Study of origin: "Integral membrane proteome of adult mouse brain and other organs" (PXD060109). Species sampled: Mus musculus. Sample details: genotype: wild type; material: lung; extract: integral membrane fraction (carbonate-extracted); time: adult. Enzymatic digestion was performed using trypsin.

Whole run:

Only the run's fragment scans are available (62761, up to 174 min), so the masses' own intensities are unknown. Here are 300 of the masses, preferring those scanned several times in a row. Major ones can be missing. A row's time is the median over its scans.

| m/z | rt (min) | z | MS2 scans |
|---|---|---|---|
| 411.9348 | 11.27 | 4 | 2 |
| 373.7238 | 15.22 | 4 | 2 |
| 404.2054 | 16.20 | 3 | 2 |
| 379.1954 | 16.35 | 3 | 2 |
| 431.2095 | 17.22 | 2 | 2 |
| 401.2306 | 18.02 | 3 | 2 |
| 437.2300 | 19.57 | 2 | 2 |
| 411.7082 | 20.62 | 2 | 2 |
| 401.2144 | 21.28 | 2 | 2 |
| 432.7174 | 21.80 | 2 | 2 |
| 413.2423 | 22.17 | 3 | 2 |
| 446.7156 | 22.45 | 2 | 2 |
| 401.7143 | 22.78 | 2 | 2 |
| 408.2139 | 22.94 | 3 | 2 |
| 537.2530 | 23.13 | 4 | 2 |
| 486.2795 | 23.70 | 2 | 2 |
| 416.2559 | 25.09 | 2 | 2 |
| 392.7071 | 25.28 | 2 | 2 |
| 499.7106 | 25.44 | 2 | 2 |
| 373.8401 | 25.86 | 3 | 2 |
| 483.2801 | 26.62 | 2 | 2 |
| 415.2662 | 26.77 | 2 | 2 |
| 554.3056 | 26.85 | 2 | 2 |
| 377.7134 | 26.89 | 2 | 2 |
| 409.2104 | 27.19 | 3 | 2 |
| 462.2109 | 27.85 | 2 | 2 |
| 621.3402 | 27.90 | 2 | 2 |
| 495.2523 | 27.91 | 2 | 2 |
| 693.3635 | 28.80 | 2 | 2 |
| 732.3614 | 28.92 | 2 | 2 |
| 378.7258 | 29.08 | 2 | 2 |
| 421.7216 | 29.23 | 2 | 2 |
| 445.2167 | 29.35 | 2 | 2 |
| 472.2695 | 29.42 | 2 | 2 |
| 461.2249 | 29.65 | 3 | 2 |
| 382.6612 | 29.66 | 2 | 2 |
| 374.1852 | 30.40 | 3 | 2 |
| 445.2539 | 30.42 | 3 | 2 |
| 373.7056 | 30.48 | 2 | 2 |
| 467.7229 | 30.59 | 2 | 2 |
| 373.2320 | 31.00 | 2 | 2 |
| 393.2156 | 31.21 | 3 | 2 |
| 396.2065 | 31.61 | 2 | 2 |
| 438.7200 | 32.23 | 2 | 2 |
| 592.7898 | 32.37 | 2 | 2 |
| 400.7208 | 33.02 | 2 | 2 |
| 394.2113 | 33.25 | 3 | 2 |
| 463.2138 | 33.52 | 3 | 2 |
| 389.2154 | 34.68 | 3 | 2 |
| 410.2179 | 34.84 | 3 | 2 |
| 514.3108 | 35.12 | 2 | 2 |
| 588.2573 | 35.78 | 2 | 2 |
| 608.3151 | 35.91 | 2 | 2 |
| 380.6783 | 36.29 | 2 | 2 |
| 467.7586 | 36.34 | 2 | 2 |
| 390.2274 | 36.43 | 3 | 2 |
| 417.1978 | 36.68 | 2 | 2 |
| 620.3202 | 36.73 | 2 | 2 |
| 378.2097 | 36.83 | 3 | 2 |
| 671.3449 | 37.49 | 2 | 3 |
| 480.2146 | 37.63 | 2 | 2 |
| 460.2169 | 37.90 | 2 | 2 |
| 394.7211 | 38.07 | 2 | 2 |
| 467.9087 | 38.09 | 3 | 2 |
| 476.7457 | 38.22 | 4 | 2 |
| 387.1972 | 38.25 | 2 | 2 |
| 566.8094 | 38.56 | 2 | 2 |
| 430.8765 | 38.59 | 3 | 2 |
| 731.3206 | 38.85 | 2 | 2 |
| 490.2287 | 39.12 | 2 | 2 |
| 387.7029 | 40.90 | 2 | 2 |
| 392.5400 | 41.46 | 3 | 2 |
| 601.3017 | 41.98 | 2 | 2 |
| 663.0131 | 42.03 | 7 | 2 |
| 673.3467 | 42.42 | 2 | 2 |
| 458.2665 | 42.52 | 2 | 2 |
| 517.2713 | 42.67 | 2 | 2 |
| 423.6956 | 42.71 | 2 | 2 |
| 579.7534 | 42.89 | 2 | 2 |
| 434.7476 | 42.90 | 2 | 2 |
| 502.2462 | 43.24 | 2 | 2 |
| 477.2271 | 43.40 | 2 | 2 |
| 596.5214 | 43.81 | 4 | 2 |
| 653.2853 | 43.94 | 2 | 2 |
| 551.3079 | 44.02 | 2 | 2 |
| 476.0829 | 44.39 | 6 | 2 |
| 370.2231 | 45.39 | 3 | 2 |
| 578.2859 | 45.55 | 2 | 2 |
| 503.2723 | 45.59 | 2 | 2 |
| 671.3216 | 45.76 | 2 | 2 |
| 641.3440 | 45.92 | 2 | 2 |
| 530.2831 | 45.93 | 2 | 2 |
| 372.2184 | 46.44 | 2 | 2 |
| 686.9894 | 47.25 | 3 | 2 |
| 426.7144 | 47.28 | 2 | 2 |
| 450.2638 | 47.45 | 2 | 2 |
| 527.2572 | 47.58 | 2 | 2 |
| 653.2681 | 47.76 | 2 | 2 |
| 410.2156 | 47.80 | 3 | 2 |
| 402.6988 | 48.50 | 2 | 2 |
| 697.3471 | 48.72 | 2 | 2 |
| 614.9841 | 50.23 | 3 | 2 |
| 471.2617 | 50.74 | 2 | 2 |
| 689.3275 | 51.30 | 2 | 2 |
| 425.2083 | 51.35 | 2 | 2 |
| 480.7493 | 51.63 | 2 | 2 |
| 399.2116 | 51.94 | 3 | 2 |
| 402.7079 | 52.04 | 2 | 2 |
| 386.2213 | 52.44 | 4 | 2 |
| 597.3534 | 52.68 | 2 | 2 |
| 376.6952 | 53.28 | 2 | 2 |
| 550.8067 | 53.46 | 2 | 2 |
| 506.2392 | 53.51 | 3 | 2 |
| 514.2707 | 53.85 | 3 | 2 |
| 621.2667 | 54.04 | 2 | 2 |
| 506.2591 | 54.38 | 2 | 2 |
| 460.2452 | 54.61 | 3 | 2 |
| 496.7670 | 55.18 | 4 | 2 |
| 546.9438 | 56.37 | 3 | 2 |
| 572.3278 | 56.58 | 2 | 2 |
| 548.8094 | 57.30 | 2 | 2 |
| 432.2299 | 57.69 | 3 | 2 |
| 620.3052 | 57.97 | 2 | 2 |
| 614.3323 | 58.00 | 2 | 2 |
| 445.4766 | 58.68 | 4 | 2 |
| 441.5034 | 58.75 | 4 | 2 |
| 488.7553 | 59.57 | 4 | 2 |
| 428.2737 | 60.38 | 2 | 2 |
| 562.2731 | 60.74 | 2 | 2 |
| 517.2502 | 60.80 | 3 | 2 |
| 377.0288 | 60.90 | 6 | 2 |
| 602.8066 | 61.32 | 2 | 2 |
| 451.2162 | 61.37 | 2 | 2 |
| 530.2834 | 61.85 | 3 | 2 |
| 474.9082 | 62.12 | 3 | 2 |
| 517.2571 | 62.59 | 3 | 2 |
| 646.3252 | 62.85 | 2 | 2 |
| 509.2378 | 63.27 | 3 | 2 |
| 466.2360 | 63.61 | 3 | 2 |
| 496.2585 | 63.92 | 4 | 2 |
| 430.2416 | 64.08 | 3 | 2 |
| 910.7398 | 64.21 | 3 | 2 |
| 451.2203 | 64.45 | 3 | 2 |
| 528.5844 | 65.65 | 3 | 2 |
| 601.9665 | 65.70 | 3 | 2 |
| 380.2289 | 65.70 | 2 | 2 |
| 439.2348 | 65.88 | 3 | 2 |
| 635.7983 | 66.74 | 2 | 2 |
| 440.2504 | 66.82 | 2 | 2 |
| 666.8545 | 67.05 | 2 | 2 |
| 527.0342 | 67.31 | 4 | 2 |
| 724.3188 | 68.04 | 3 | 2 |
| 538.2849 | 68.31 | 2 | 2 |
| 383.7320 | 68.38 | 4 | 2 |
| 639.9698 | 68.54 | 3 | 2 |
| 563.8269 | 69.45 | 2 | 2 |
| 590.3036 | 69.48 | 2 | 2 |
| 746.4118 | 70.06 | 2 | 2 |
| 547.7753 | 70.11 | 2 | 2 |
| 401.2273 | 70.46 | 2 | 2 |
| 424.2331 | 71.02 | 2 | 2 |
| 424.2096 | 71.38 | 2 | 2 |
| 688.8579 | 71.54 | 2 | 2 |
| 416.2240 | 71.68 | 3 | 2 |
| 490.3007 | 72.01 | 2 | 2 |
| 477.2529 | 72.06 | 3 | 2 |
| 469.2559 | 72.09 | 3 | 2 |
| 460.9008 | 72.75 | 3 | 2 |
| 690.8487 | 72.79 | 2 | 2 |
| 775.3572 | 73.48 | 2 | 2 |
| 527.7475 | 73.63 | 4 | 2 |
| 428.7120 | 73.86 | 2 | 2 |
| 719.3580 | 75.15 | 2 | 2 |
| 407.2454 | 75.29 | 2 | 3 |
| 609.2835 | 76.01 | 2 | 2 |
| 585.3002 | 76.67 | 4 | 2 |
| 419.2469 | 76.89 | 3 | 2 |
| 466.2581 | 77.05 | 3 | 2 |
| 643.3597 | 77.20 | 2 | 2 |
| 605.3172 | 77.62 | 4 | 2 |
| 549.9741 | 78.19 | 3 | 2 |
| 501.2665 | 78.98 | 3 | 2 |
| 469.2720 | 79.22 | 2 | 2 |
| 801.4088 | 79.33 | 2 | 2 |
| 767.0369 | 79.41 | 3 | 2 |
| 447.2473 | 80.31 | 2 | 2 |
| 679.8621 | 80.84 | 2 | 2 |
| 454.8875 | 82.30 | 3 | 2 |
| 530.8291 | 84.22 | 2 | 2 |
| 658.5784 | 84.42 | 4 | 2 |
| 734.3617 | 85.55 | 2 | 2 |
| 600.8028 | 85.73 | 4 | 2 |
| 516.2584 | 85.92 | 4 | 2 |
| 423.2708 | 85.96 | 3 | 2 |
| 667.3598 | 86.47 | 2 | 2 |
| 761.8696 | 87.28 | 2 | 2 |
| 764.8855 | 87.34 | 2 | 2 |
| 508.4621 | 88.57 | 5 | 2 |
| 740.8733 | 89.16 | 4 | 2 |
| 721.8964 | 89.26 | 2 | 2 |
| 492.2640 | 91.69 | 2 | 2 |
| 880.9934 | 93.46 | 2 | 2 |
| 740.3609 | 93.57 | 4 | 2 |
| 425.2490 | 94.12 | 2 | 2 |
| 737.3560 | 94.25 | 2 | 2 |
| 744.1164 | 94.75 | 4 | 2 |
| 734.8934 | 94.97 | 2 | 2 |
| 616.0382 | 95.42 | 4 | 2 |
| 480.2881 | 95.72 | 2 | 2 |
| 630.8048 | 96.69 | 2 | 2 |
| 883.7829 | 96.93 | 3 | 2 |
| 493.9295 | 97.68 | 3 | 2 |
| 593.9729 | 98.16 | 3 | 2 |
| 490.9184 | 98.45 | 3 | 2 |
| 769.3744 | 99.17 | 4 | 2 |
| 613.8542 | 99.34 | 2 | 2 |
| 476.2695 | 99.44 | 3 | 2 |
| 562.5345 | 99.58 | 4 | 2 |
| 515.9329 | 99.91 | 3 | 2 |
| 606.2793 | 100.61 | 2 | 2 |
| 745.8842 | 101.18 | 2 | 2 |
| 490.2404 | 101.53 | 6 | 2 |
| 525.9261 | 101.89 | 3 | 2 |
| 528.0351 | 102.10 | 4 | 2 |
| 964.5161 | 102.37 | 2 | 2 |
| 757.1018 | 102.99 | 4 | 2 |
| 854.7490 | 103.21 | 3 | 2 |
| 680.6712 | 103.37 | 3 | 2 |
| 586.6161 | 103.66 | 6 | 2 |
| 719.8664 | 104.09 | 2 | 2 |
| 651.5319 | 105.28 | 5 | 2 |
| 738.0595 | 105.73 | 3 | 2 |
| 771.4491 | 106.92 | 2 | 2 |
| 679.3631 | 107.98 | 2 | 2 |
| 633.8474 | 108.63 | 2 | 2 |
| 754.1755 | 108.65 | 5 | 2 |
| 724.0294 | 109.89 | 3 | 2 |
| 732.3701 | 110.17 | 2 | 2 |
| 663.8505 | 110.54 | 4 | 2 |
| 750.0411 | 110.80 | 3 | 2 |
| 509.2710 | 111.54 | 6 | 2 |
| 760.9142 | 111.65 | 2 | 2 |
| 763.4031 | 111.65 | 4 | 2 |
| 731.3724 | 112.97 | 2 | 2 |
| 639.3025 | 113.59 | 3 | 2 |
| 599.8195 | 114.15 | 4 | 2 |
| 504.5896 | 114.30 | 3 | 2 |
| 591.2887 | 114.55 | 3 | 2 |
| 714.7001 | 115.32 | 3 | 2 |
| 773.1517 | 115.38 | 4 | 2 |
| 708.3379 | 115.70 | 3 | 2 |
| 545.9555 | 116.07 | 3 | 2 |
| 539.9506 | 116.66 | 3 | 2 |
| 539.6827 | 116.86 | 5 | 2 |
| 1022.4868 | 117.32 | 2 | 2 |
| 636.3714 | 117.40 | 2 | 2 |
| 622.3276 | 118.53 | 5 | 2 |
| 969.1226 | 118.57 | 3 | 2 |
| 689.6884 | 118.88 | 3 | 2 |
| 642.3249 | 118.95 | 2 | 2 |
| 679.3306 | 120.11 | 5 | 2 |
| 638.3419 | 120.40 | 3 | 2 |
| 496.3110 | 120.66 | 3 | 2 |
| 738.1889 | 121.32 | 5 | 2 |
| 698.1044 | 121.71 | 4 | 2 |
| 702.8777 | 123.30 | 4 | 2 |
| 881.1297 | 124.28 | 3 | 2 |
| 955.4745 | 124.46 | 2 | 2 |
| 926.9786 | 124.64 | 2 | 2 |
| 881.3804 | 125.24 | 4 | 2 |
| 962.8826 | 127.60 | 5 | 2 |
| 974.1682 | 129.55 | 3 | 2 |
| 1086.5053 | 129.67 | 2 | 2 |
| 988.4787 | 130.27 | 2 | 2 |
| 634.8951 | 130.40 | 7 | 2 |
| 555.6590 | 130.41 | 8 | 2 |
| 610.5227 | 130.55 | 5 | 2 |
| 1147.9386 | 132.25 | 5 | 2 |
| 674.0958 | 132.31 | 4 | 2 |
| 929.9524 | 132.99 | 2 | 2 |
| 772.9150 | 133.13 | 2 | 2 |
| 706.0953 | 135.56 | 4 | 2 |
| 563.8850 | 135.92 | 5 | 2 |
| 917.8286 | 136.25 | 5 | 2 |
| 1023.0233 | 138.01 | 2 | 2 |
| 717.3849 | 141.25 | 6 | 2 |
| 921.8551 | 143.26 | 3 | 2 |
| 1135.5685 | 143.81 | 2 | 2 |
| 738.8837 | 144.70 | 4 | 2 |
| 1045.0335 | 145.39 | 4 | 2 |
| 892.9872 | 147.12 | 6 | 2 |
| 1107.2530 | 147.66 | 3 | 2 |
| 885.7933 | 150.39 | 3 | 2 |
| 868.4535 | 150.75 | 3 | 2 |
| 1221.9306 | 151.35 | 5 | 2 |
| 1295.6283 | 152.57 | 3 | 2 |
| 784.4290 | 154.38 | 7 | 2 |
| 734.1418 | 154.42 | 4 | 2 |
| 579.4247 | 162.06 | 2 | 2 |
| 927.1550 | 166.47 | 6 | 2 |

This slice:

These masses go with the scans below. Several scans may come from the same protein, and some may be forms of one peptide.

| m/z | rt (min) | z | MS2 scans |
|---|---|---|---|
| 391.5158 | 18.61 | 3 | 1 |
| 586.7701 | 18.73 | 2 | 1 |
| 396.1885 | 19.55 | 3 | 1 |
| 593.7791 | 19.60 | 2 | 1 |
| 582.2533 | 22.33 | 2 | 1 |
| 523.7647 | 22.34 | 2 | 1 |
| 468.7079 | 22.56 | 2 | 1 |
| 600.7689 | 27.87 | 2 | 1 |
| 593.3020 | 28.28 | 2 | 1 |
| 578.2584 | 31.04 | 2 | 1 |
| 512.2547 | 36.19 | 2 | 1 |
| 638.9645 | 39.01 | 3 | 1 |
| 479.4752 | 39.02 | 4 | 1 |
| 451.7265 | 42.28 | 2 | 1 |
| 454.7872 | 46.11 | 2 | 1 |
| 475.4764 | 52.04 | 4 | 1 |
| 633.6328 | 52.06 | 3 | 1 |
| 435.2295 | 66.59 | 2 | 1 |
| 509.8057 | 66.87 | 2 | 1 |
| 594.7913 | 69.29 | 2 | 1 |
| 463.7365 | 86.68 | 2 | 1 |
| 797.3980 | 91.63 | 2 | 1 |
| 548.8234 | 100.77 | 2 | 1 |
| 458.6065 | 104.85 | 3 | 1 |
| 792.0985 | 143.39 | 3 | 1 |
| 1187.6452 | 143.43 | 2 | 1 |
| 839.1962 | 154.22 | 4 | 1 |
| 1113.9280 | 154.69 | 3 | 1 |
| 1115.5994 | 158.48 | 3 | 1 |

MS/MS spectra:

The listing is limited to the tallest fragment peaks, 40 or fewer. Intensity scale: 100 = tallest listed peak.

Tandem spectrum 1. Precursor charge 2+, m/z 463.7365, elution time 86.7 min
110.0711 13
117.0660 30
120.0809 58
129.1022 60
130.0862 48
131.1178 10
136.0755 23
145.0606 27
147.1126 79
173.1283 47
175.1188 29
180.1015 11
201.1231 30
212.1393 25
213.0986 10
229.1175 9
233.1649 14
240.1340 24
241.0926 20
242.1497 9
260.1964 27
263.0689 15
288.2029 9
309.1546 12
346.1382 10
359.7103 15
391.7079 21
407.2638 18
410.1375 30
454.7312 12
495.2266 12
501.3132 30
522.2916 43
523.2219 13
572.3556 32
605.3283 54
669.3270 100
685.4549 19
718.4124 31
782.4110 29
Candidate: GSLM[Oxidation]DFIK (confidence 0.99)
From: Solute carrier organic anion transporter family member 2A1 (Slco2a1, Q9EPT5)
Fragment ions: 117.0660 [a2], 120.0809 [imm(F)], 129.1022 [y1-H2O], 130.0862 [y1-NH3], 145.0606 [b2], 147.1126 [y1], 173.1283 [SL-CO internal], 201.1231 [SL internal], 240.1340 [b3-H2O], 260.1964 [y2], 263.0689 [M[Oxidation]D internal], 359.7103 [y6-CH4SO^2+], 391.7079 [y6^2+], 407.2638 [y3], 410.1375 [M[Oxidation]DF internal], 454.7312 [precursor-H2O^2+], 522.2916 [y4], 523.2219 [LM[Oxidation]DF internal], 605.3283 [y5-CH4SO], 669.3270 [y5], 718.4124 [y6-CH4SO], 782.4110 [y6]

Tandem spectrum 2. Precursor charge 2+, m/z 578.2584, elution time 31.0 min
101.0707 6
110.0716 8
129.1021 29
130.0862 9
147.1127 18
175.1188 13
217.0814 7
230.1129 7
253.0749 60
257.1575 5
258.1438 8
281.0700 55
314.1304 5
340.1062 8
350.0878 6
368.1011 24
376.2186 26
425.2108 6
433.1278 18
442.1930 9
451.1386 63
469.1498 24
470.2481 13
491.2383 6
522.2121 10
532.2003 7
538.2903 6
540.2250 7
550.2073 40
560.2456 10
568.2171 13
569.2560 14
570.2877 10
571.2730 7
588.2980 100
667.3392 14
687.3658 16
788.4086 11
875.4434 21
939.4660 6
Candidate: C[Pyro-carbamidomethyl]HSTVPDTQK (confidence 0.75)
From: Solute carrier organic anion transporter family member 2A1 (Slco2a1, Q9EPT5), if the peptide is right
Fragment ions: 101.0707 [imm(Q)], 110.0716 [imm(H)], 129.1021 [y1-H2O], 130.0862 [y1-NH3], 147.1127 [y1], 217.0814 [DT internal], 230.1129 [TQ internal], 253.0749 [a2], 258.1438 [y2-NH3], 281.0700 [b2], 340.1062 [a3], 350.0878 [b3-H2O], 368.1011 [b3], 376.2186 [y3], 425.2108 [HSTV internal], 442.1930 [PDTQ internal], 451.1386 [b4-H2O], 469.1498 [b4], 540.2250 [a5], 550.2073 [b5-H2O], 568.2171 [b5], 569.2560 [precursor-H2O^2+], 570.2877 [y5-H2O], 571.2730 [y5-NH3], 588.2980 [y5], 687.3658 [y6], 788.4086 [y7], 875.4434 [y8]

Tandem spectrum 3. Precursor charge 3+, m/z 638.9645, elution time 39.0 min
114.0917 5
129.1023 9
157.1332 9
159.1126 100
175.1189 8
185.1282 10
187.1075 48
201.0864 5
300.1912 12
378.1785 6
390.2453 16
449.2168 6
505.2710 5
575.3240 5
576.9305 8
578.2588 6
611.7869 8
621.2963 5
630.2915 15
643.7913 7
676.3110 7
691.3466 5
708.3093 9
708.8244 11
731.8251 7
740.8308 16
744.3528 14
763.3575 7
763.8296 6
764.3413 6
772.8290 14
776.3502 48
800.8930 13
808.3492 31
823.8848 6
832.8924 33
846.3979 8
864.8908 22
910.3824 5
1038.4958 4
Candidate: SVIAEETM[Oxidation]KM[Oxidation]EEDKSR (confidence 0.99)
From: Solute carrier organic anion transporter family member 2A1 (Slco2a1, Q9EPT5)
Fragment ions: 157.1332 [IA-CO internal], 159.1126 [a2], 175.1189 [y1], 185.1282 [IA internal], 187.1075 [b2], 201.0864 [AE internal], 300.1912 [b3], 390.2453 [y3], 505.2710 [y4], 576.9305 [y14^3+], 611.7869 [y10-CH4SO^2+], 643.7913 [y10^2+], 676.3110 [y11-CH4SO^2+], 708.3093 [y11^2+], 740.8308 [y12-CH4SO^2+], 763.3575 [y6], 763.8296 [y12-H2O^2+], 772.8290 [y12^2+], 776.3502 [y13-CH4SO^2+], 808.3492 [y13^2+], 832.8924 [y14-CH4SO^2+], 846.3979 [y7-CH4SO], 864.8908 [y14^2+], 1038.4958 [y8]

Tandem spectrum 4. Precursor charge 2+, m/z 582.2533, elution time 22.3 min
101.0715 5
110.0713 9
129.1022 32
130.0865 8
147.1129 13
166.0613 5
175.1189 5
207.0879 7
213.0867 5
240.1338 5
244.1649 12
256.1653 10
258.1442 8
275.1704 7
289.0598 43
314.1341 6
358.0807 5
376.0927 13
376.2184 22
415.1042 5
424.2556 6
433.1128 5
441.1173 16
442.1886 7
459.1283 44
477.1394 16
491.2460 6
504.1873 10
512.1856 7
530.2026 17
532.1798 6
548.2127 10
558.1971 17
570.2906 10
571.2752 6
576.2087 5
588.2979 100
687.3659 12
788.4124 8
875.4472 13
Candidate: C[Trioxidation]HSTVPDTQK (confidence 0.85)
From: Solute carrier organic anion transporter family member 2A1 (Slco2a1, Q9EPT5)
Fragment ions: 101.0715 [imm(Q)], 110.0713 [imm(H)], 129.1022 [y1-H2O], 130.0865 [y1-NH3], 147.1129 [y1], 213.0867 [PD internal], 258.1442 [y2-NH3], 275.1704 [y2], 289.0598 [b2], 314.1341 [PDT internal], 358.0807 [b3-H2O], 376.0927 [b3], 376.2184 [y3], 459.1283 [b4-H2O], 477.1394 [b4], 491.2460 [y4], 548.2127 [a5], 558.1971 [b5-H2O], 570.2906 [y5-H2O], 571.2752 [y5-NH3], 576.2087 [b5], 588.2979 [y5], 687.3659 [y6], 788.4124 [y7], 875.4472 [y8]

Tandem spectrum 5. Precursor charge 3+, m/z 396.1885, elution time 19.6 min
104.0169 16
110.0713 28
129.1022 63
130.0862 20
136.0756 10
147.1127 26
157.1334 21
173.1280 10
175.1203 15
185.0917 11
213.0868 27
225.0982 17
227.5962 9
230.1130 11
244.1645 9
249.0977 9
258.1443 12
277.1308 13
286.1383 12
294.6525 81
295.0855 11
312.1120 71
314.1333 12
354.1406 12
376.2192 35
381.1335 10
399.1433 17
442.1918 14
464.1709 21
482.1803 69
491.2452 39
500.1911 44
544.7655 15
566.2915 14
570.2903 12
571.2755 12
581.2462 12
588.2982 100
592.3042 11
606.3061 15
Compared with scan 4, the neutral mass is about 23.05 Da heavier. Shared peaks include that scan's y1, y3, y4 and y5. Moved by the same mass: scan 4's b2 to 312.1120, b3 to 399.1433, b4 to 500.1911.
Candidate: C[Propionamide]HSTVPDTQK (confidence 0.75)
From: Solute carrier organic anion transporter family member 2A1 (Slco2a1, Q9EPT5), if the peptide is right
Fragment ions: 110.0713 [imm(H)], 129.1022 [y1-H2O], 130.0862 [y1-NH3], 147.1127 [y1], 185.0917 [PD-CO internal], 213.0868 [PD internal], 225.0982 [HS internal], 230.1130 [TQ internal], 258.1443 [y2-NH3], 286.1383 [y5-NH3^2+], 294.6525 [y5^2+], 312.1120 [b2], 314.1333 [PDT internal], 376.2192 [y3], 381.1335 [b3-H2O], 399.1433 [b3], 442.1918 [PDTQ internal], 482.1803 [b4-H2O], 491.2452 [y4], 500.1911 [b4], 570.2903 [y5-H2O], 571.2755 [y5-NH3], 581.2462 [b5-H2O], 588.2982 [y5]

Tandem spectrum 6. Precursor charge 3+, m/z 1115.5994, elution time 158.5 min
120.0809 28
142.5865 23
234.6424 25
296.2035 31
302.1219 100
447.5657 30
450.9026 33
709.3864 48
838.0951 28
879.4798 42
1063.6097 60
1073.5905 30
Candidate: LLMNPLFMLVVLSQC[Carbamidomethyl]TFSSVIAGLSTFLNK as its M+1 isotope (confidence 0.60)
From: Solute carrier organic anion transporter family member 2A1 (Slco2a1, Q9EPT5), if the peptide is right
Fragment ions: 120.0809 [imm(F)], 709.3864 [y6], 879.4798 [y8], 1063.6097 [y10], 1073.5905 [b9]

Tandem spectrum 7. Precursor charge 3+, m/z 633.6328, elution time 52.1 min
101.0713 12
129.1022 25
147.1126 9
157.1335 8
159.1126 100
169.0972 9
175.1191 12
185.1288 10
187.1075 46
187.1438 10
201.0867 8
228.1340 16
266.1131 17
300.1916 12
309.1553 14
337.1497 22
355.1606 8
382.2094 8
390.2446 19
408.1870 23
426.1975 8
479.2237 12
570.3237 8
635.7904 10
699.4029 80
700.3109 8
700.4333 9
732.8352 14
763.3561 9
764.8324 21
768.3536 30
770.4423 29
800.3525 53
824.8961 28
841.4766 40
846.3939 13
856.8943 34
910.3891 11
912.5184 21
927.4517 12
Against scan 3, this peptide measures about 16.00 Da lighter. Shared peaks include that scan's b2, b3, y1, y3 and y6. Moved by the same mass, divided by the ion's charge: that scan's y10^2+ to 635.7904, y11^2+ to 700.3109, y12^2+ to 764.8324, y13^2+ to 800.3525, y14^2+ to 856.8943.
Candidate: SVIAEETMKM[Oxidation]EEDKSR (confidence 0.95)
From: Solute carrier organic anion transporter family member 2A1 (Slco2a1, Q9EPT5)
Fragment ions: 157.1335 [IA-CO internal], 159.1126 [a2], 169.0972 [b2-H2O], 175.1191 [y1], 185.1288 [IA internal], 187.1075 [b2], 201.0867 [AE internal], 300.1916 [b3], 390.2446 [y3], 635.7904 [y10^2+], 700.3109 [y11^2+], 732.8352 [y12-CH4SO^2+], 763.3561 [y6], 764.8324 [y12^2+], 768.3536 [y13-CH4SO^2+], 800.3525 [y13^2+], 824.8961 [y14-CH4SO^2+], 846.3939 [y7-CH4SO], 856.8943 [y14^2+], 910.3891 [y7]
Looks chimeric with: EGPAAAAPGPSLTK (2+), giving 147.1126 [y1], 355.1606 [b4], 426.1975 [b5], 699.4029 [y7], 770.4423 [y8], 841.4766 [y9], 912.5184 [y10]

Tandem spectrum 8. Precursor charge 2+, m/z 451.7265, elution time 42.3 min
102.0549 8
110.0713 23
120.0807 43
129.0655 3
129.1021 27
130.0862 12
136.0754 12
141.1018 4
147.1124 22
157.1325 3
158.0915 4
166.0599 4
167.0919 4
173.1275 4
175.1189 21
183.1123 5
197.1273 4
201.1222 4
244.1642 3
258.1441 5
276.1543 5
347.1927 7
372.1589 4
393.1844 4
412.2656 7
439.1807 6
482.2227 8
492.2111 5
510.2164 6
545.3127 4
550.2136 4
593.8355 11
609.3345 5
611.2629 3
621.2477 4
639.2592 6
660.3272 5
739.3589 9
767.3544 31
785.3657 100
Candidate: EIPESAEK (confidence 0.90)
From: Dynein axonemal heavy chain 17 (Dnah17, Q69Z23)
Fragment ions: 102.0549 [a1], 129.1021 [y1-H2O], 130.0862 [y1-NH3], 147.1124 [y1], 258.1441 [y2-H2O], 276.1543 [y2], 347.1927 [y3], 660.3272 [y6]

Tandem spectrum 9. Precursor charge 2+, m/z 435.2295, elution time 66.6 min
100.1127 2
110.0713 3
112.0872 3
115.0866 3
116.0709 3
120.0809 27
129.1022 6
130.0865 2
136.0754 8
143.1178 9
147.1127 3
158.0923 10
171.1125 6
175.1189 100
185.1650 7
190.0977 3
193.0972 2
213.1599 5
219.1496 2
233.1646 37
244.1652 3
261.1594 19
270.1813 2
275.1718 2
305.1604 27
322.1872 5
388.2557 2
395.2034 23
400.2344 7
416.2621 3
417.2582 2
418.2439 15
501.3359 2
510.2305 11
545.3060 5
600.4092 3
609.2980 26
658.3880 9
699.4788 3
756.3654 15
Candidate: IFVDYGR (confidence 0.99)
From: Solute carrier organic anion transporter family member 2A1 (Slco2a1, Q9EPT5)
Fragment ions: 112.0872 [imm(R-NH3)], 120.0809 [imm(F)], 136.0754 [imm(Y)], 158.0923 [y1-NH3], 175.1189 [y1], 233.1646 [a2], 261.1594 [b2], 395.2034 [y3], 510.2305 [y4], 609.2980 [y5], 756.3654 [y6]

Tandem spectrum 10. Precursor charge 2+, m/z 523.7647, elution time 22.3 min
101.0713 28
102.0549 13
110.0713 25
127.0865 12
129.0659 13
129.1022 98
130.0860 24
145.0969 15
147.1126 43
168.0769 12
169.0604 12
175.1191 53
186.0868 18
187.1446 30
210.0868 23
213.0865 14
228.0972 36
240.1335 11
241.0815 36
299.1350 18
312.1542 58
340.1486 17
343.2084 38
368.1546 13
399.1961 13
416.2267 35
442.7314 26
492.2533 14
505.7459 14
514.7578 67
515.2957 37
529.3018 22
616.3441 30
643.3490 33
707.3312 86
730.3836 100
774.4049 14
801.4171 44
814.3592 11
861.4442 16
Candidate: QGSGTSSVPAR (confidence 0.99)
From: Solute carrier organic anion transporter family member 2A1 (Slco2a1, Q9EPT5)
Fragment ions: 101.0713 [a1], 168.0769 [b2-H2O], 169.0604 [b2-NH3], 175.1191 [y1], 186.0868 [b2], 343.2084 [y3], 514.7578 [precursor-H2O^2+], 529.3018 [y5], 616.3441 [y6], 774.4049 [y8], 861.4442 [y9]

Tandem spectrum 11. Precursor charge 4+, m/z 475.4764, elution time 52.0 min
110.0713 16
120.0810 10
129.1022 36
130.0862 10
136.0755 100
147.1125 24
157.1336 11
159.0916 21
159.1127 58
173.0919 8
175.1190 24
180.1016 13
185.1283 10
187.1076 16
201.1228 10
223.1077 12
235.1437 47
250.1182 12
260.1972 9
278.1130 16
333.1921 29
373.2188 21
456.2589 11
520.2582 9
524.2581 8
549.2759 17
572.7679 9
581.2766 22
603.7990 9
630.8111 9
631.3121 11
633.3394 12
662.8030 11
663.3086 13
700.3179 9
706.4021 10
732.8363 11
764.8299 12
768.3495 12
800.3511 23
The same neutral mass as scan 7, in a different charge state and at about the same time. Recurring here: scan 7's b2, y1, y11^2+, y12^2+ and y13^2+.
Candidate: SVIAEETMKM[Oxidation]EEDKSR (confidence 0.60) / SVIAEETM[Oxidation]KMEEDKSR (confidence 0.30)
Same sequence; the site is what is uncertain.
From: Solute carrier organic anion transporter family member 2A1 (Slco2a1, Q9EPT5)
Fragment ions, taking the likeliest candidate: 159.1127 [a2], 175.1190 [y1], 187.1076 [b2], 373.2188 [y3-NH3], 700.3179 [y11^2+], 732.8363 [y12-CH4SO^2+], 764.8299 [y12^2+], 768.3495 [y13-CH4SO^2+], 800.3511 [y13^2+]

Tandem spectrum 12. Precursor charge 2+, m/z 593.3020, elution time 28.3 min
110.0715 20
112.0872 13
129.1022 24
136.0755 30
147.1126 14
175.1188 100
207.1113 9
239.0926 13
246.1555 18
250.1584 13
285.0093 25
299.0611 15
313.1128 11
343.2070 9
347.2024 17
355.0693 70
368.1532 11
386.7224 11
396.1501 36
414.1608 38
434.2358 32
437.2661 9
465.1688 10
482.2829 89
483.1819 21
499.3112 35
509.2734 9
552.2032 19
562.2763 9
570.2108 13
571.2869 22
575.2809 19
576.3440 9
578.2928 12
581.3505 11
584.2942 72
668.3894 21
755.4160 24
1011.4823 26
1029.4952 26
Candidate: [Gln->pyro-Glu]-QGSGTSSVPARR (confidence 0.99)
From: Solute carrier organic anion transporter family member 2A1 (Slco2a1, Q9EPT5)
Fragment ions: 112.0872 [imm(R-NH3)], 175.1188 [y1], 313.1128 [b4], 343.2070 [y6^2+], 386.7224 [y7^2+], 396.1501 [b5-H2O], 414.1608 [b5], 482.2829 [y4-NH3], 483.1819 [b6-H2O], 499.3112 [y4], 509.2734 [y10^2+], 570.2108 [b7-H2O], 581.3505 [y5-NH3], 584.2942 [precursor-H2O^2+], 755.4160 [y7-NH3], 1011.4823 [b11]

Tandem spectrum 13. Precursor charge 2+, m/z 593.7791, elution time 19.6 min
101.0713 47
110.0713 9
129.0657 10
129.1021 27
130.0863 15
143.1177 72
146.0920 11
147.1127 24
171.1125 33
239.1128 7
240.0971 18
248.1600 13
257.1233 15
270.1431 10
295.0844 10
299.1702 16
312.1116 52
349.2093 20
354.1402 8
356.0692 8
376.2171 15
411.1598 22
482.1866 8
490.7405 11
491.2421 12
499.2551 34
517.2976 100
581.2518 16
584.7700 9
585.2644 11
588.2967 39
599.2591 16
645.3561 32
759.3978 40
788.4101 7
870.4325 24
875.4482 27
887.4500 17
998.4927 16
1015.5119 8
Against scan 4, this peptide measures about 23.05 Da heavier. Recurring here: that scan's y1, y3, y4, y5, y7 and y8. Moved by the same mass: that scan's b2 to 312.1116, b5 to 599.2591.
Candidate: C[Propionamide]HSTVPDTQK (confidence 0.70)
From: Solute carrier organic anion transporter family member 2A1 (Slco2a1, Q9EPT5), if the peptide is right
Fragment ions: 101.0713 [imm(Q)], 110.0713 [imm(H)], 129.1021 [y1-H2O], 130.0863 [y1-NH3], 147.1127 [y1], 312.1116 [b2], 376.2171 [y3], 482.1866 [b4-H2O], 491.2421 [y4], 581.2518 [b5-H2O], 584.7700 [precursor-H2O^2+], 585.2644 [precursor-NH3^2+], 588.2967 [y5], 599.2591 [b5], 788.4101 [y7], 875.4482 [y8]

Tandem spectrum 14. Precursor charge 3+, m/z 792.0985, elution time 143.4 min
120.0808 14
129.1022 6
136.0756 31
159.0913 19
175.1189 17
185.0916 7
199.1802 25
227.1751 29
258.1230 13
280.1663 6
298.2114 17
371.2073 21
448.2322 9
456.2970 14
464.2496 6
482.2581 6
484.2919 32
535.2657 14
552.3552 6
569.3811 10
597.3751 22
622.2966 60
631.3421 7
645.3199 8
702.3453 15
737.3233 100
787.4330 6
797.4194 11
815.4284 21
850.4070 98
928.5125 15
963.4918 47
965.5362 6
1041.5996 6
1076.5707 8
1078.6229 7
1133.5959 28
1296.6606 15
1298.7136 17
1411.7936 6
Candidate: LLAWLPSPSLYGLLIDSSC[Carbamidomethyl]IR (confidence 0.99)
From: Solute carrier organic anion transporter family member 2A1 (Slco2a1, Q9EPT5)
Fragment ions: 136.0756 [imm(Y)], 159.0913 [imm(W)], 175.1189 [y1], 185.0916 [PS internal], 199.1802 [a2], 227.1751 [b2], 258.1230 [AW internal], 298.2114 [b3], 371.2073 [LAW internal], 448.2322 [y3], 456.2970 [a4], 482.2581 [PSPSL internal], 484.2919 [b4], 535.2657 [y4], 569.3811 [a5], 597.3751 [b5], 622.2966 [y5], 631.3421 [PSLYGL internal], 645.3199 [PSPSLY internal], 737.3233 [y6], 797.4194 [y14^2+], 850.4070 [y7], 963.4918 [y8], 965.5362 [b9], 1076.5707 [y9], 1078.6229 [b10], 1133.5959 [y10], 1296.6606 [y11], 1298.7136 [b12], 1411.7936 [b13]

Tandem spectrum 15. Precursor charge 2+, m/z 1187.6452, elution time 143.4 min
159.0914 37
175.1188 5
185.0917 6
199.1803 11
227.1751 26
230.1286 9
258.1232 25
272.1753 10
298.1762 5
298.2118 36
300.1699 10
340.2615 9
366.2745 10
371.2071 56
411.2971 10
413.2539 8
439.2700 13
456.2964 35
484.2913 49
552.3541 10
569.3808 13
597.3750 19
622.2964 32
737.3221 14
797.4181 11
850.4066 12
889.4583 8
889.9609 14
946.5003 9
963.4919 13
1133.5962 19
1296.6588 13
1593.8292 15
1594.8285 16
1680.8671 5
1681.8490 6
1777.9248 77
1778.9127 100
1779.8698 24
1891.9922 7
Same neutral mass as scan 14, at another charge and at about the same time. Shared peaks include scan 14's y1, y5, y6, y7, y8, y10, y11 and y14^2+.
Candidate: LLAWLPSPSLYGLLIDSSC[Carbamidomethyl]IR (confidence 0.99)
From: Solute carrier organic anion transporter family member 2A1 (Slco2a1, Q9EPT5)
Fragment ions: 159.0914 [imm(W)], 175.1188 [y1], 185.0917 [PS internal], 199.1803 [a2], 227.1751 [b2], 230.1286 [AW-CO internal], 258.1232 [AW internal], 272.1753 [WL-CO internal], 298.1762 [LPS internal], 298.2118 [b3], 300.1699 [WL internal], 340.2615 [LLI internal], 371.2071 [LAW internal], 456.2964 [a4], 484.2913 [b4], 569.3808 [a5], 597.3750 [b5], 622.2964 [y5], 737.3221 [y6], 797.4181 [y14^2+], 850.4066 [y7], 889.4583 [y16^2+], 889.9609 [y16^2+ M+1], 963.4919 [y8], 1133.5962 [y10], 1296.6588 [y11], 1593.8292 [y14], 1594.8285 [y14 M+1], 1680.8671 [y15], 1777.9248 [y16]

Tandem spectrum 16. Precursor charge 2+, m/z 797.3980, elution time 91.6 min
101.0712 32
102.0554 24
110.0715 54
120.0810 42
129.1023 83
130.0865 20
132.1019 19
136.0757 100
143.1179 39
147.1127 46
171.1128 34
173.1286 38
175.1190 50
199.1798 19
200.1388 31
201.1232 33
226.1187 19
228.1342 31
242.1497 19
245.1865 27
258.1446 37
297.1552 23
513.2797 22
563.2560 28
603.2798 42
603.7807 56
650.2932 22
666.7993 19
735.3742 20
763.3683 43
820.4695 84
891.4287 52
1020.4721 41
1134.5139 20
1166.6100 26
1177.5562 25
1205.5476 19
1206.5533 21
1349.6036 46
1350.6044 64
Candidate: NREYSLQENASGLI (confidence 0.99)
From: Solute carrier organic anion transporter family member 2A1 (Slco2a1, Q9EPT5)
Fragment ions: 101.0712 [imm(Q)], 102.0554 [imm(E)], 132.1019 [y1], 136.0757 [imm(Y)], 245.1865 [y2], 258.1446 [SGL internal], 563.2560 [b4], 603.2798 [b10^2+], 603.7807 [b10^2+ M+1], 650.2932 [b5], 666.7993 [b12-NH3^2+], 735.3742 [a6], 763.3683 [b6], 891.4287 [b7], 1020.4721 [b8], 1134.5139 [b9], 1177.5562 [a10], 1205.5476 [b10], 1206.5533 [b10 M+1], 1349.6036 [b12], 1350.6044 [b12 M+1]

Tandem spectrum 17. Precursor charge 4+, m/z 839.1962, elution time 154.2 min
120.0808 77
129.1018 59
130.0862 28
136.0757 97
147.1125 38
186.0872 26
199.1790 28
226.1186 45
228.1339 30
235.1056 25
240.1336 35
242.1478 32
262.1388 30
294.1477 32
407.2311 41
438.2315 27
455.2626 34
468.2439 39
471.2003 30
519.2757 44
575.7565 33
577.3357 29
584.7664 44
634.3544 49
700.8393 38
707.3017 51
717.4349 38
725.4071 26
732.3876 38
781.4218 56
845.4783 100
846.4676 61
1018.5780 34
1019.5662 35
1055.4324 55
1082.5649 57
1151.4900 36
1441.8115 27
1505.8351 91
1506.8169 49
Candidate: QYDASAAYANLLIGAVNLPAAALGMLFGGILM[Oxidation]K (confidence 0.90)
From: Solute carrier organic anion transporter family member 2A1 (Slco2a1, Q9EPT5)
Fragment ions: 120.0808 [imm(F)], 129.1018 [y1-H2O], 130.0862 [y1-NH3], 136.0757 [imm(Y)], 147.1125 [y1], 186.0872 [AN internal], 228.1339 [NL internal], 235.1056 [AY internal], 240.1336 [PAA internal], 242.1478 [IGA internal], 294.1477 [y2], 407.2311 [y3], 577.3357 [y5], 634.3544 [y6], 707.3017 [b7], 781.4218 [y7], 1018.5780 [y10-CH4SO], 1055.4324 [b10], 1082.5649 [y10], 1151.4900 [b11-NH3], 1441.8115 [y15-CH4SO], 1505.8351 [y15]

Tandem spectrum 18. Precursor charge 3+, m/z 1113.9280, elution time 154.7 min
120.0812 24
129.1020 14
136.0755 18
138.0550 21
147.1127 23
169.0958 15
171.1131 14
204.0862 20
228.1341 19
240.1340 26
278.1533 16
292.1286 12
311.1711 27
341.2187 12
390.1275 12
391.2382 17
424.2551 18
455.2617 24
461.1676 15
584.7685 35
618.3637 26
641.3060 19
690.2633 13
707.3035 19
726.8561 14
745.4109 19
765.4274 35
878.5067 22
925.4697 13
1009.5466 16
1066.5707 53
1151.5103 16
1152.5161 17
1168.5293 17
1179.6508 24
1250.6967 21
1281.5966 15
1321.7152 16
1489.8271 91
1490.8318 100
Candidate: QYDASAAYANLLIGAVNLPAAALGMLFGGILMK as its M+2 isotope (confidence 0.85) / QYDASAAYANLLIGAVN[Deamidated]LPAAALGMLFGGILMK as its M+1 isotope (confidence 0.10)
A deamidated peptide is hard to tell from a heavier isotope of the unmodified one.
From: Solute carrier organic anion transporter family member 2A1 (Slco2a1, Q9EPT5)
Fragment ions, taking the likeliest candidate: 120.0812 [imm(F)], 129.1020 [y1-H2O], 136.0755 [imm(Y)], 147.1127 [y1], 169.0958 [PA internal], 171.1131 [IG internal], 228.1341 [NL internal], 240.1340 [PAA internal], 278.1533 [y2], 292.1286 [b2], 311.1711 [PAAA internal], 341.2187 [NLL internal], 390.1275 [b3-NH3], 391.2382 [y3], 424.2551 [VNLP internal], 461.1676 [b4-NH3], 618.3637 [y6], 690.2633 [b7-NH3], 707.3035 [b7], 745.4109 [y15^2+], 765.4274 [y7], 878.5067 [y8], 1009.5466 [y9], 1066.5707 [y10], 1151.5103 [b11-NH3], 1152.5161 [b11-NH3 M+1], 1168.5293 [b11], 1179.6508 [y11], 1250.6967 [y12], 1281.5966 [b12], 1321.7152 [y13], 1489.8271 [y15], 1490.8318 [y15 M+1]

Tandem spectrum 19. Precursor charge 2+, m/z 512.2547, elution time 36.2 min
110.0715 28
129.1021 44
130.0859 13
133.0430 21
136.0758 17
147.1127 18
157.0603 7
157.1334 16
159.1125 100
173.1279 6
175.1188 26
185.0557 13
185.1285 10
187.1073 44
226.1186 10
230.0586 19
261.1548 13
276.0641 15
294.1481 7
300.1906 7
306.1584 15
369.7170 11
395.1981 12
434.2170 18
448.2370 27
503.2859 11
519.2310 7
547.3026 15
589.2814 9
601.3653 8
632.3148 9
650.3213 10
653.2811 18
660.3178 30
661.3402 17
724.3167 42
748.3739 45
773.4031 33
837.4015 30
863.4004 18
Candidate: SVIAEETM[Oxidation]K (confidence 0.99)
From: Solute carrier organic anion transporter family member 2A1 (Slco2a1, Q9EPT5)
Fragment ions: 129.1021 [y1-H2O], 130.0859 [y1-NH3], 147.1127 [y1], 159.1125 [a2], 187.1073 [b2], 294.1481 [y2], 300.1906 [b3], 395.1981 [y3], 589.2814 [y5-CH4SO], 653.2811 [y5], 660.3178 [y6-CH4SO], 724.3167 [y6], 773.4031 [y7-CH4SO], 837.4015 [y7]

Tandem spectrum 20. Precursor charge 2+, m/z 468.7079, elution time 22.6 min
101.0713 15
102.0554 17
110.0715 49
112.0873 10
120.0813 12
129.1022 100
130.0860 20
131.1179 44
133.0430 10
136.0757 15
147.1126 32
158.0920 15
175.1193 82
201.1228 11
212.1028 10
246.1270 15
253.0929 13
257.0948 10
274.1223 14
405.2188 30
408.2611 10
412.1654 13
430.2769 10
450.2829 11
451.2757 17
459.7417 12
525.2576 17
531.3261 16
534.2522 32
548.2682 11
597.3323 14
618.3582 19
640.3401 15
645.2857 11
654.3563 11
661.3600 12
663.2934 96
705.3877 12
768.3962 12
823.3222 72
Candidate: LC[Carbamidomethyl]EETER (confidence 0.98)
From: Dynamin-3 (Dnm3, Q8BZ98)
Fragment ions: 102.0554 [imm(E)], 112.0873 [imm(R-NH3)], 133.0430 [imm(C(cam))], 158.0920 [y1-NH3], 175.1193 [y1], 246.1270 [a2], 274.1223 [b2], 412.1654 [y6^2+], 534.2522 [y4], 645.2857 [y5-H2O], 663.2934 [y5], 823.3222 [y6]

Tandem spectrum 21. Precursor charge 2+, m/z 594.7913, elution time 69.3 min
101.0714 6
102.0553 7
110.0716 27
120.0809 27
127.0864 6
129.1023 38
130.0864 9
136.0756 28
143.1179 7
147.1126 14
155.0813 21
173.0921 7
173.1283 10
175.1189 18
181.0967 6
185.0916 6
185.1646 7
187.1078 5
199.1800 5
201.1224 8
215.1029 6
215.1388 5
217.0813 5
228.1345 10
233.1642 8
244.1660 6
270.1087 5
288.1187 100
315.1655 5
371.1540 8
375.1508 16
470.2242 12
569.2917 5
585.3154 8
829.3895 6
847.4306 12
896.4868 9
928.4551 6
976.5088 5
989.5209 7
Candidate: VDTATVNLSPGD (confidence 0.75)
From: Solute carrier organic anion transporter family member 2A1 (Slco2a1, Q9EPT5), if the peptide is right
Fragment ions: 187.1078 [a2], 215.1029 [b2], 270.1087 [y3-H2O], 288.1187 [y3], 315.1655 [TVN internal], 375.1508 [y4], 470.2242 [b5-H2O], 569.2917 [b6-H2O]

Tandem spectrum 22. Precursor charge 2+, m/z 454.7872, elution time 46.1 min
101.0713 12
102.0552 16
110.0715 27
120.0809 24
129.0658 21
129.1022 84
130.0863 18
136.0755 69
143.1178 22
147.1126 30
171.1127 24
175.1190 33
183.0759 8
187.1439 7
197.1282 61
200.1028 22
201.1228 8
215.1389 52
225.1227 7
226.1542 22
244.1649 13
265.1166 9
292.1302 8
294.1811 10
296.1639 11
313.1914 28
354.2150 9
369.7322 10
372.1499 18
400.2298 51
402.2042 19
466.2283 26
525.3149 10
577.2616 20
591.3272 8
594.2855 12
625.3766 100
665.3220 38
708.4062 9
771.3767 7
Candidate: GLLPKPGAR (confidence 0.95)
From: Solute carrier organic anion transporter family member 2A1 (Slco2a1, Q9EPT5)
Fragment ions: 143.1178 [a2], 171.1127 [b2], 175.1190 [y1], 313.1914 [y6^2+], 354.2150 [KPGA internal], 369.7322 [y7^2+], 400.2298 [y4], 625.3766 [y6]

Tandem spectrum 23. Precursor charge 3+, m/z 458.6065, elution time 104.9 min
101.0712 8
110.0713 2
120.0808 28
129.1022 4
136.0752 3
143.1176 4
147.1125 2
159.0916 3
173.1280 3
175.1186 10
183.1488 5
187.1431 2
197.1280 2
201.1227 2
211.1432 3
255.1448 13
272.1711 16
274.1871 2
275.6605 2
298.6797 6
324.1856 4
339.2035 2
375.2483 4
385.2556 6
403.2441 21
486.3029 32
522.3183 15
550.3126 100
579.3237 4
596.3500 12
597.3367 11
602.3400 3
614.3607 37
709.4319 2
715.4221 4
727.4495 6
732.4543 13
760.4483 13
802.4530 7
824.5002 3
Candidate: RFVFPLQTIPR (confidence 0.99)
From: Solute carrier organic anion transporter family member 2A1 (Slco2a1, Q9EPT5)
Fragment ions: 101.0712 [imm(Q)], 120.0808 [imm(F)], 175.1186 [y1], 183.1488 [PL-CO internal], 211.1432 [PL internal], 255.1448 [y2-NH3], 272.1711 [y2], 275.6605 [b4^2+], 298.6797 [y5-H2O^2+], 324.1856 [b5^2+], 339.2035 [PLQ internal], 375.2483 [a3], 385.2556 [y3], 403.2441 [b3], 486.3029 [y4], 522.3183 [a4], 550.3126 [b4], 596.3500 [y5-H2O], 597.3367 [y5-NH3], 614.3607 [y5], 709.4319 [y6-H2O], 727.4495 [y6], 732.4543 [a6], 760.4483 [b6], 824.5002 [y7]

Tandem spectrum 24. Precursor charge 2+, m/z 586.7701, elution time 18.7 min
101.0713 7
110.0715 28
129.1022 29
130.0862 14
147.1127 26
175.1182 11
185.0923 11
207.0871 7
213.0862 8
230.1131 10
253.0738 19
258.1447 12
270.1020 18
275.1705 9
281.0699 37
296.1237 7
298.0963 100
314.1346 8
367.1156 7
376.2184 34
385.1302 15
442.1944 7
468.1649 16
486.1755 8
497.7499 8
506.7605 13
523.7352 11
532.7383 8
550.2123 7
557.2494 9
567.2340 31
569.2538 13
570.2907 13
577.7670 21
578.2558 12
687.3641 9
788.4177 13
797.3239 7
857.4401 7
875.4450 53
Relative to scan 4, the neutral mass is about 9.03 Da heavier. The peaks in common include that scan's y1, y2, y3, y6, y7 and y8. Moved by the same mass: that scan's b2 to 298.0963, b3 to 385.1302, b4 to 486.1755.
Candidate: C[Carbamidomethyl]HSTVPDTQK (confidence 0.99)
From: Solute carrier organic anion transporter family member 2A1 (Slco2a1, Q9EPT5)
Fragment ions: 101.0713 [imm(Q)], 110.0715 [imm(H)], 129.1022 [y1-H2O], 130.0862 [y1-NH3], 147.1127 [y1], 185.0923 [PD-CO internal], 213.0862 [PD internal], 230.1131 [TQ internal], 258.1447 [y2-NH3], 270.1020 [a2], 275.1705 [y2], 296.1237 [PDT-H2O internal], 298.0963 [b2], 314.1346 [PDT internal], 367.1156 [b3-H2O], 376.2184 [y3], 385.1302 [b3], 442.1944 [PDTQ internal], 468.1649 [b4-H2O], 486.1755 [b4], 497.7499 [y9-H2O^2+], 506.7605 [y9^2+], 567.2340 [b5-H2O], 570.2907 [y5-H2O], 577.7670 [precursor-H2O^2+], 578.2558 [precursor-NH3^2+], 687.3641 [y6], 788.4177 [y7], 797.3239 [b7], 857.4401 [y8-H2O], 875.4450 [y8]

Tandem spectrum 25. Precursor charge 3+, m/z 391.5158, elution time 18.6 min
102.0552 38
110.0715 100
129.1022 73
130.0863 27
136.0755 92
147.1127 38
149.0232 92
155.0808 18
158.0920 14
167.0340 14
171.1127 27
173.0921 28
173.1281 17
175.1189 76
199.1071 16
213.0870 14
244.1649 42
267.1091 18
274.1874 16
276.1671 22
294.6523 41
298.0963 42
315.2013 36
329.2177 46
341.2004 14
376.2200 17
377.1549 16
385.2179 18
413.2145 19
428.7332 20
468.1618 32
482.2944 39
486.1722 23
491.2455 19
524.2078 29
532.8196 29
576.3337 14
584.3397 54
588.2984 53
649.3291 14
Same neutral mass as scan 24, in a different charge state and at about the same time. The peaks in common include scan 24's b2, b4, y1 and y3.
Candidate: C[Carbamidomethyl]HSTVPDTQK (confidence 0.99)
From: Solute carrier organic anion transporter family member 2A1 (Slco2a1, Q9EPT5)
Fragment ions: 110.0715 [imm(H)], 129.1022 [y1-H2O], 130.0863 [y1-NH3], 147.1127 [y1], 294.6523 [y5^2+], 298.0963 [b2], 376.2200 [y3], 468.1618 [b4-H2O], 486.1722 [b4], 491.2455 [y4], 588.2984 [y5]

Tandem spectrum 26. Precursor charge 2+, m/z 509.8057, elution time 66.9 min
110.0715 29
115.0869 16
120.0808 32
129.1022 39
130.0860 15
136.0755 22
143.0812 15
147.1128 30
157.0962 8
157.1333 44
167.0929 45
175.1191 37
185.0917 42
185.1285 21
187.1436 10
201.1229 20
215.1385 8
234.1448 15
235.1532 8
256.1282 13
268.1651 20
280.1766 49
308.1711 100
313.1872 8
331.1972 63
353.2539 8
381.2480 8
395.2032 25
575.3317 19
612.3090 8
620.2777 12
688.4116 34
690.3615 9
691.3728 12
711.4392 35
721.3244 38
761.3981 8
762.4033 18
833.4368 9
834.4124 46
Candidate: H[Carbamidomethyl]LPGLLPSK (confidence 0.65) / [Carbamidomethyl]-HLPGLLPSK (confidence 0.05)
Same sequence; the site is what is uncertain.
From: Solute carrier organic anion transporter family member 2A1 (Slco2a1, Q9EPT5), if the peptide is right
Fragment ions, taking the likeliest candidate: 110.0715 [imm(H)], 129.1022 [y1-H2O], 130.0860 [y1-NH3], 147.1128 [y1], 157.0962 [PS-CO internal], 167.0929 [a1], 185.0917 [PS internal], 234.1448 [y2], 268.1651 [LPG internal], 280.1766 [a2], 308.1711 [b2], 313.1872 [y3-H2O], 331.1972 [y3], 381.2480 [LPGL internal], 575.3317 [b5], 688.4116 [b6], 711.4392 [y7]

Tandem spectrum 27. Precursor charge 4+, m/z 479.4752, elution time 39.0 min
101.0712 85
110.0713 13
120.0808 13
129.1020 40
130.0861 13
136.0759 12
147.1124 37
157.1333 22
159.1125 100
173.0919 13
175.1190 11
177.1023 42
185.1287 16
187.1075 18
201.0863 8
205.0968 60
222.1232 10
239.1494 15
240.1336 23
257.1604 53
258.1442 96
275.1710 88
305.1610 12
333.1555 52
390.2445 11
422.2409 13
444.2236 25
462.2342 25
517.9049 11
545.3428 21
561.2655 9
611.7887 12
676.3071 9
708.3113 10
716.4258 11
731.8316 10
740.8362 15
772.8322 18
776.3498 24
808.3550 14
The same neutral mass as scan 3, at another charge and at about the same time. Recurring here: that scan's b2, y1, y3, y11^2+, y12^2+ and y13^2+.
Candidate: SVIAEETM[Oxidation]KM[Oxidation]EEDKSR (confidence 0.90)
From: Solute carrier organic anion transporter family member 2A1 (Slco2a1, Q9EPT5)
Fragment ions: 159.1125 [a2], 175.1190 [y1], 187.1075 [b2], 390.2445 [y3], 676.3071 [y11-CH4SO^2+], 708.3113 [y11^2+], 740.8362 [y12-CH4SO^2+], 772.8322 [y12^2+], 776.3498 [y13-CH4SO^2+], 808.3550 [y13^2+]

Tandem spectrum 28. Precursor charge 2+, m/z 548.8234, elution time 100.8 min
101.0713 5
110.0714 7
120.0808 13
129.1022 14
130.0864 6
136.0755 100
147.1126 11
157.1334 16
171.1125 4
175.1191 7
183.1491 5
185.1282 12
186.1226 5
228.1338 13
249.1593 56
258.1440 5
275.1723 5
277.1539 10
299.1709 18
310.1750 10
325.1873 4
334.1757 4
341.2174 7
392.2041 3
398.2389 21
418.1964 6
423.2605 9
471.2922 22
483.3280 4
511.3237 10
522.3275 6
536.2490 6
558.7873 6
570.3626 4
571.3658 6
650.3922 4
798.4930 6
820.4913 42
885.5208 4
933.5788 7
Candidate: YLGLQVIYK (confidence 0.99)
From: Solute carrier organic anion transporter family member 2A1 (Slco2a1, Q9EPT5)
Fragment ions: 101.0713 [imm(Q)], 129.1022 [y1-H2O], 130.0864 [y1-NH3], 136.0755 [imm(Y)], 147.1126 [y1], 171.1125 [LG internal], 228.1338 [QV internal], 249.1593 [a2], 277.1539 [b2], 299.1709 [GLQ internal], 310.1750 [y2], 334.1757 [b3], 341.2174 [LQV internal], 398.2389 [GLQV internal], 423.2605 [y3], 522.3275 [y4], 650.3922 [y5], 820.4913 [y7], 933.5788 [y8]

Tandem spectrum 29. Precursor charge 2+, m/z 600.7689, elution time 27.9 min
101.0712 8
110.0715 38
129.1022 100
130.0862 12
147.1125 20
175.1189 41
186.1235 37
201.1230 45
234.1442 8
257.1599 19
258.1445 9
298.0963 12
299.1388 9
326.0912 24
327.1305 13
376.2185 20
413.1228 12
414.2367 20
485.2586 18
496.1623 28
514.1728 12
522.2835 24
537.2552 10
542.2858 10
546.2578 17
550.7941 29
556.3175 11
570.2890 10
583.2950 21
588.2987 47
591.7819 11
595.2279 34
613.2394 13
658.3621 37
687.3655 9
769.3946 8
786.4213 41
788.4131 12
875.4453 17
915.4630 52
Relative to scan 24, the neutral mass is about 28.00 Da heavier. Recurring here: scan 24's y1, y3, y6, y7 and y8. Shifted by that mass: scan 24's b2 to 326.0912, b3 to 413.1228, b4 to 514.1728.
Candidate: [Formyl]-C[Carbamidomethyl]HSTVPDTQK (confidence 0.85)
From: Solute carrier organic anion transporter family member 2A1 (Slco2a1, Q9EPT5)
Fragment ions: 101.0712 [imm(Q)], 110.0715 [imm(H)], 129.1022 [y1-H2O], 130.0862 [y1-NH3], 147.1125 [y1], 257.1599 [y2-H2O], 258.1445 [y2-NH3], 298.0963 [a2], 326.0912 [b2], 376.2185 [y3], 413.1228 [b3], 496.1623 [b4-H2O], 514.1728 [b4], 570.2890 [y5-H2O], 588.2987 [y5], 595.2279 [b5-H2O], 613.2394 [b5], 687.3655 [y6], 788.4131 [y7], 875.4453 [y8]

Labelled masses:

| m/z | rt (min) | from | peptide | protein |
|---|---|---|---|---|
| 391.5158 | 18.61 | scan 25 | C[Carbamidomethyl]HSTVPDTQK | Slco2a1 |
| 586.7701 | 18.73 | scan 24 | C[Carbamidomethyl]HSTVPDTQK | Slco2a1 |
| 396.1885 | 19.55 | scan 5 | C[Propionamide]HSTVPDTQK (uncertain) | Slco2a1, if the peptide is right |
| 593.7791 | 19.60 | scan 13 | C[Propionamide]HSTVPDTQK (uncertain) | Slco2a1, if the peptide is right |
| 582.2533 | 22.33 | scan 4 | C[Trioxidation]HSTVPDTQK | Slco2a1 |
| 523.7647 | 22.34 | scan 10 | QGSGTSSVPAR | Slco2a1 |
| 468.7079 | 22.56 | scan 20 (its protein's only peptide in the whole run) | LC[Carbamidomethyl]EETER | Dnm3 (rests on one peptide) |
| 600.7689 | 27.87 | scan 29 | [Formyl]-C[Carbamidomethyl]HSTVPDTQK | Slco2a1 |
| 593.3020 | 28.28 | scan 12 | [Gln->pyro-Glu]-QGSGTSSVPARR | Slco2a1 |
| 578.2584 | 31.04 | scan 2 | C[Pyro-carbamidomethyl]HSTVPDTQK (uncertain) | Slco2a1, if the peptide is right |
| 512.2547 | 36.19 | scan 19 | SVIAEETM[Oxidation]K | Slco2a1 |
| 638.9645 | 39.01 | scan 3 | SVIAEETM[Oxidation]KM[Oxidation]EEDKSR | Slco2a1 |
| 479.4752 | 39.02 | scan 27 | SVIAEETM[Oxidation]KM[Oxidation]EEDKSR | Slco2a1 |
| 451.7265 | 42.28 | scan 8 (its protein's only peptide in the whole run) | EIPESAEK | Dnah17 (rests on one peptide) |
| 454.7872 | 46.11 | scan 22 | GLLPKPGAR | Slco2a1 |
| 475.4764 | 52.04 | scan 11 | SVIAEETMKM[Oxidation]EEDKSR (site uncertain) | Slco2a1 |
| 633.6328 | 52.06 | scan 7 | SVIAEETMKM[Oxidation]EEDKSR | Slco2a1 |
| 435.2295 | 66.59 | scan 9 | IFVDYGR | Slco2a1 |
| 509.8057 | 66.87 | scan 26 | H[Carbamidomethyl]LPGLLPSK (uncertain) | Slco2a1, if the peptide is right |
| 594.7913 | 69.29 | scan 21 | VDTATVNLSPGD (uncertain) | Slco2a1, if the peptide is right |
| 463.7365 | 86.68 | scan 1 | GSLM[Oxidation]DFIK | Slco2a1 |
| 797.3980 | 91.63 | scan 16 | NREYSLQENASGLI | Slco2a1 |
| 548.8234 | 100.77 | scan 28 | YLGLQVIYK | Slco2a1 |
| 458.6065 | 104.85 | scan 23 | RFVFPLQTIPR | Slco2a1 |
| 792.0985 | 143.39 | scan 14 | LLAWLPSPSLYGLLIDSSC[Carbamidomethyl]IR | Slco2a1 |
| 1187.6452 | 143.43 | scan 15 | LLAWLPSPSLYGLLIDSSC[Carbamidomethyl]IR | Slco2a1 |
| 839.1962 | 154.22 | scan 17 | QYDASAAYANLLIGAVNLPAAALGMLFGGILM[Oxidation]K | Slco2a1 |
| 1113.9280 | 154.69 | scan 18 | QYDASAAYANLLIGAVNLPAAALGMLFGGILMK as its M+2 isotope | Slco2a1 |
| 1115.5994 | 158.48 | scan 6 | LLMNPLFMLVVLSQC[Carbamidomethyl]TFSSVIAGLSTFLNK as its M+1 isotope (uncertain) | Slco2a1, if the peptide is right |

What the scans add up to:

- Scans 1, 3, 4, 7, 9, 10, 11, 12, 14, 15, 16, 17, 18, 19, 22, 23, 24, 25, 27, 28 and 29: 13 peptides of Solute carrier organic anion transporter family member 2A1 (Slco2a1, Q9EPT5). These scans cover residues 2-22, 155-164, 232-238, 289-312, 355-398, 561-581, 605-613 and 630-643 of its 643 residues. Scans 2, 5, 6, 13, 21 and 26 may belong here too.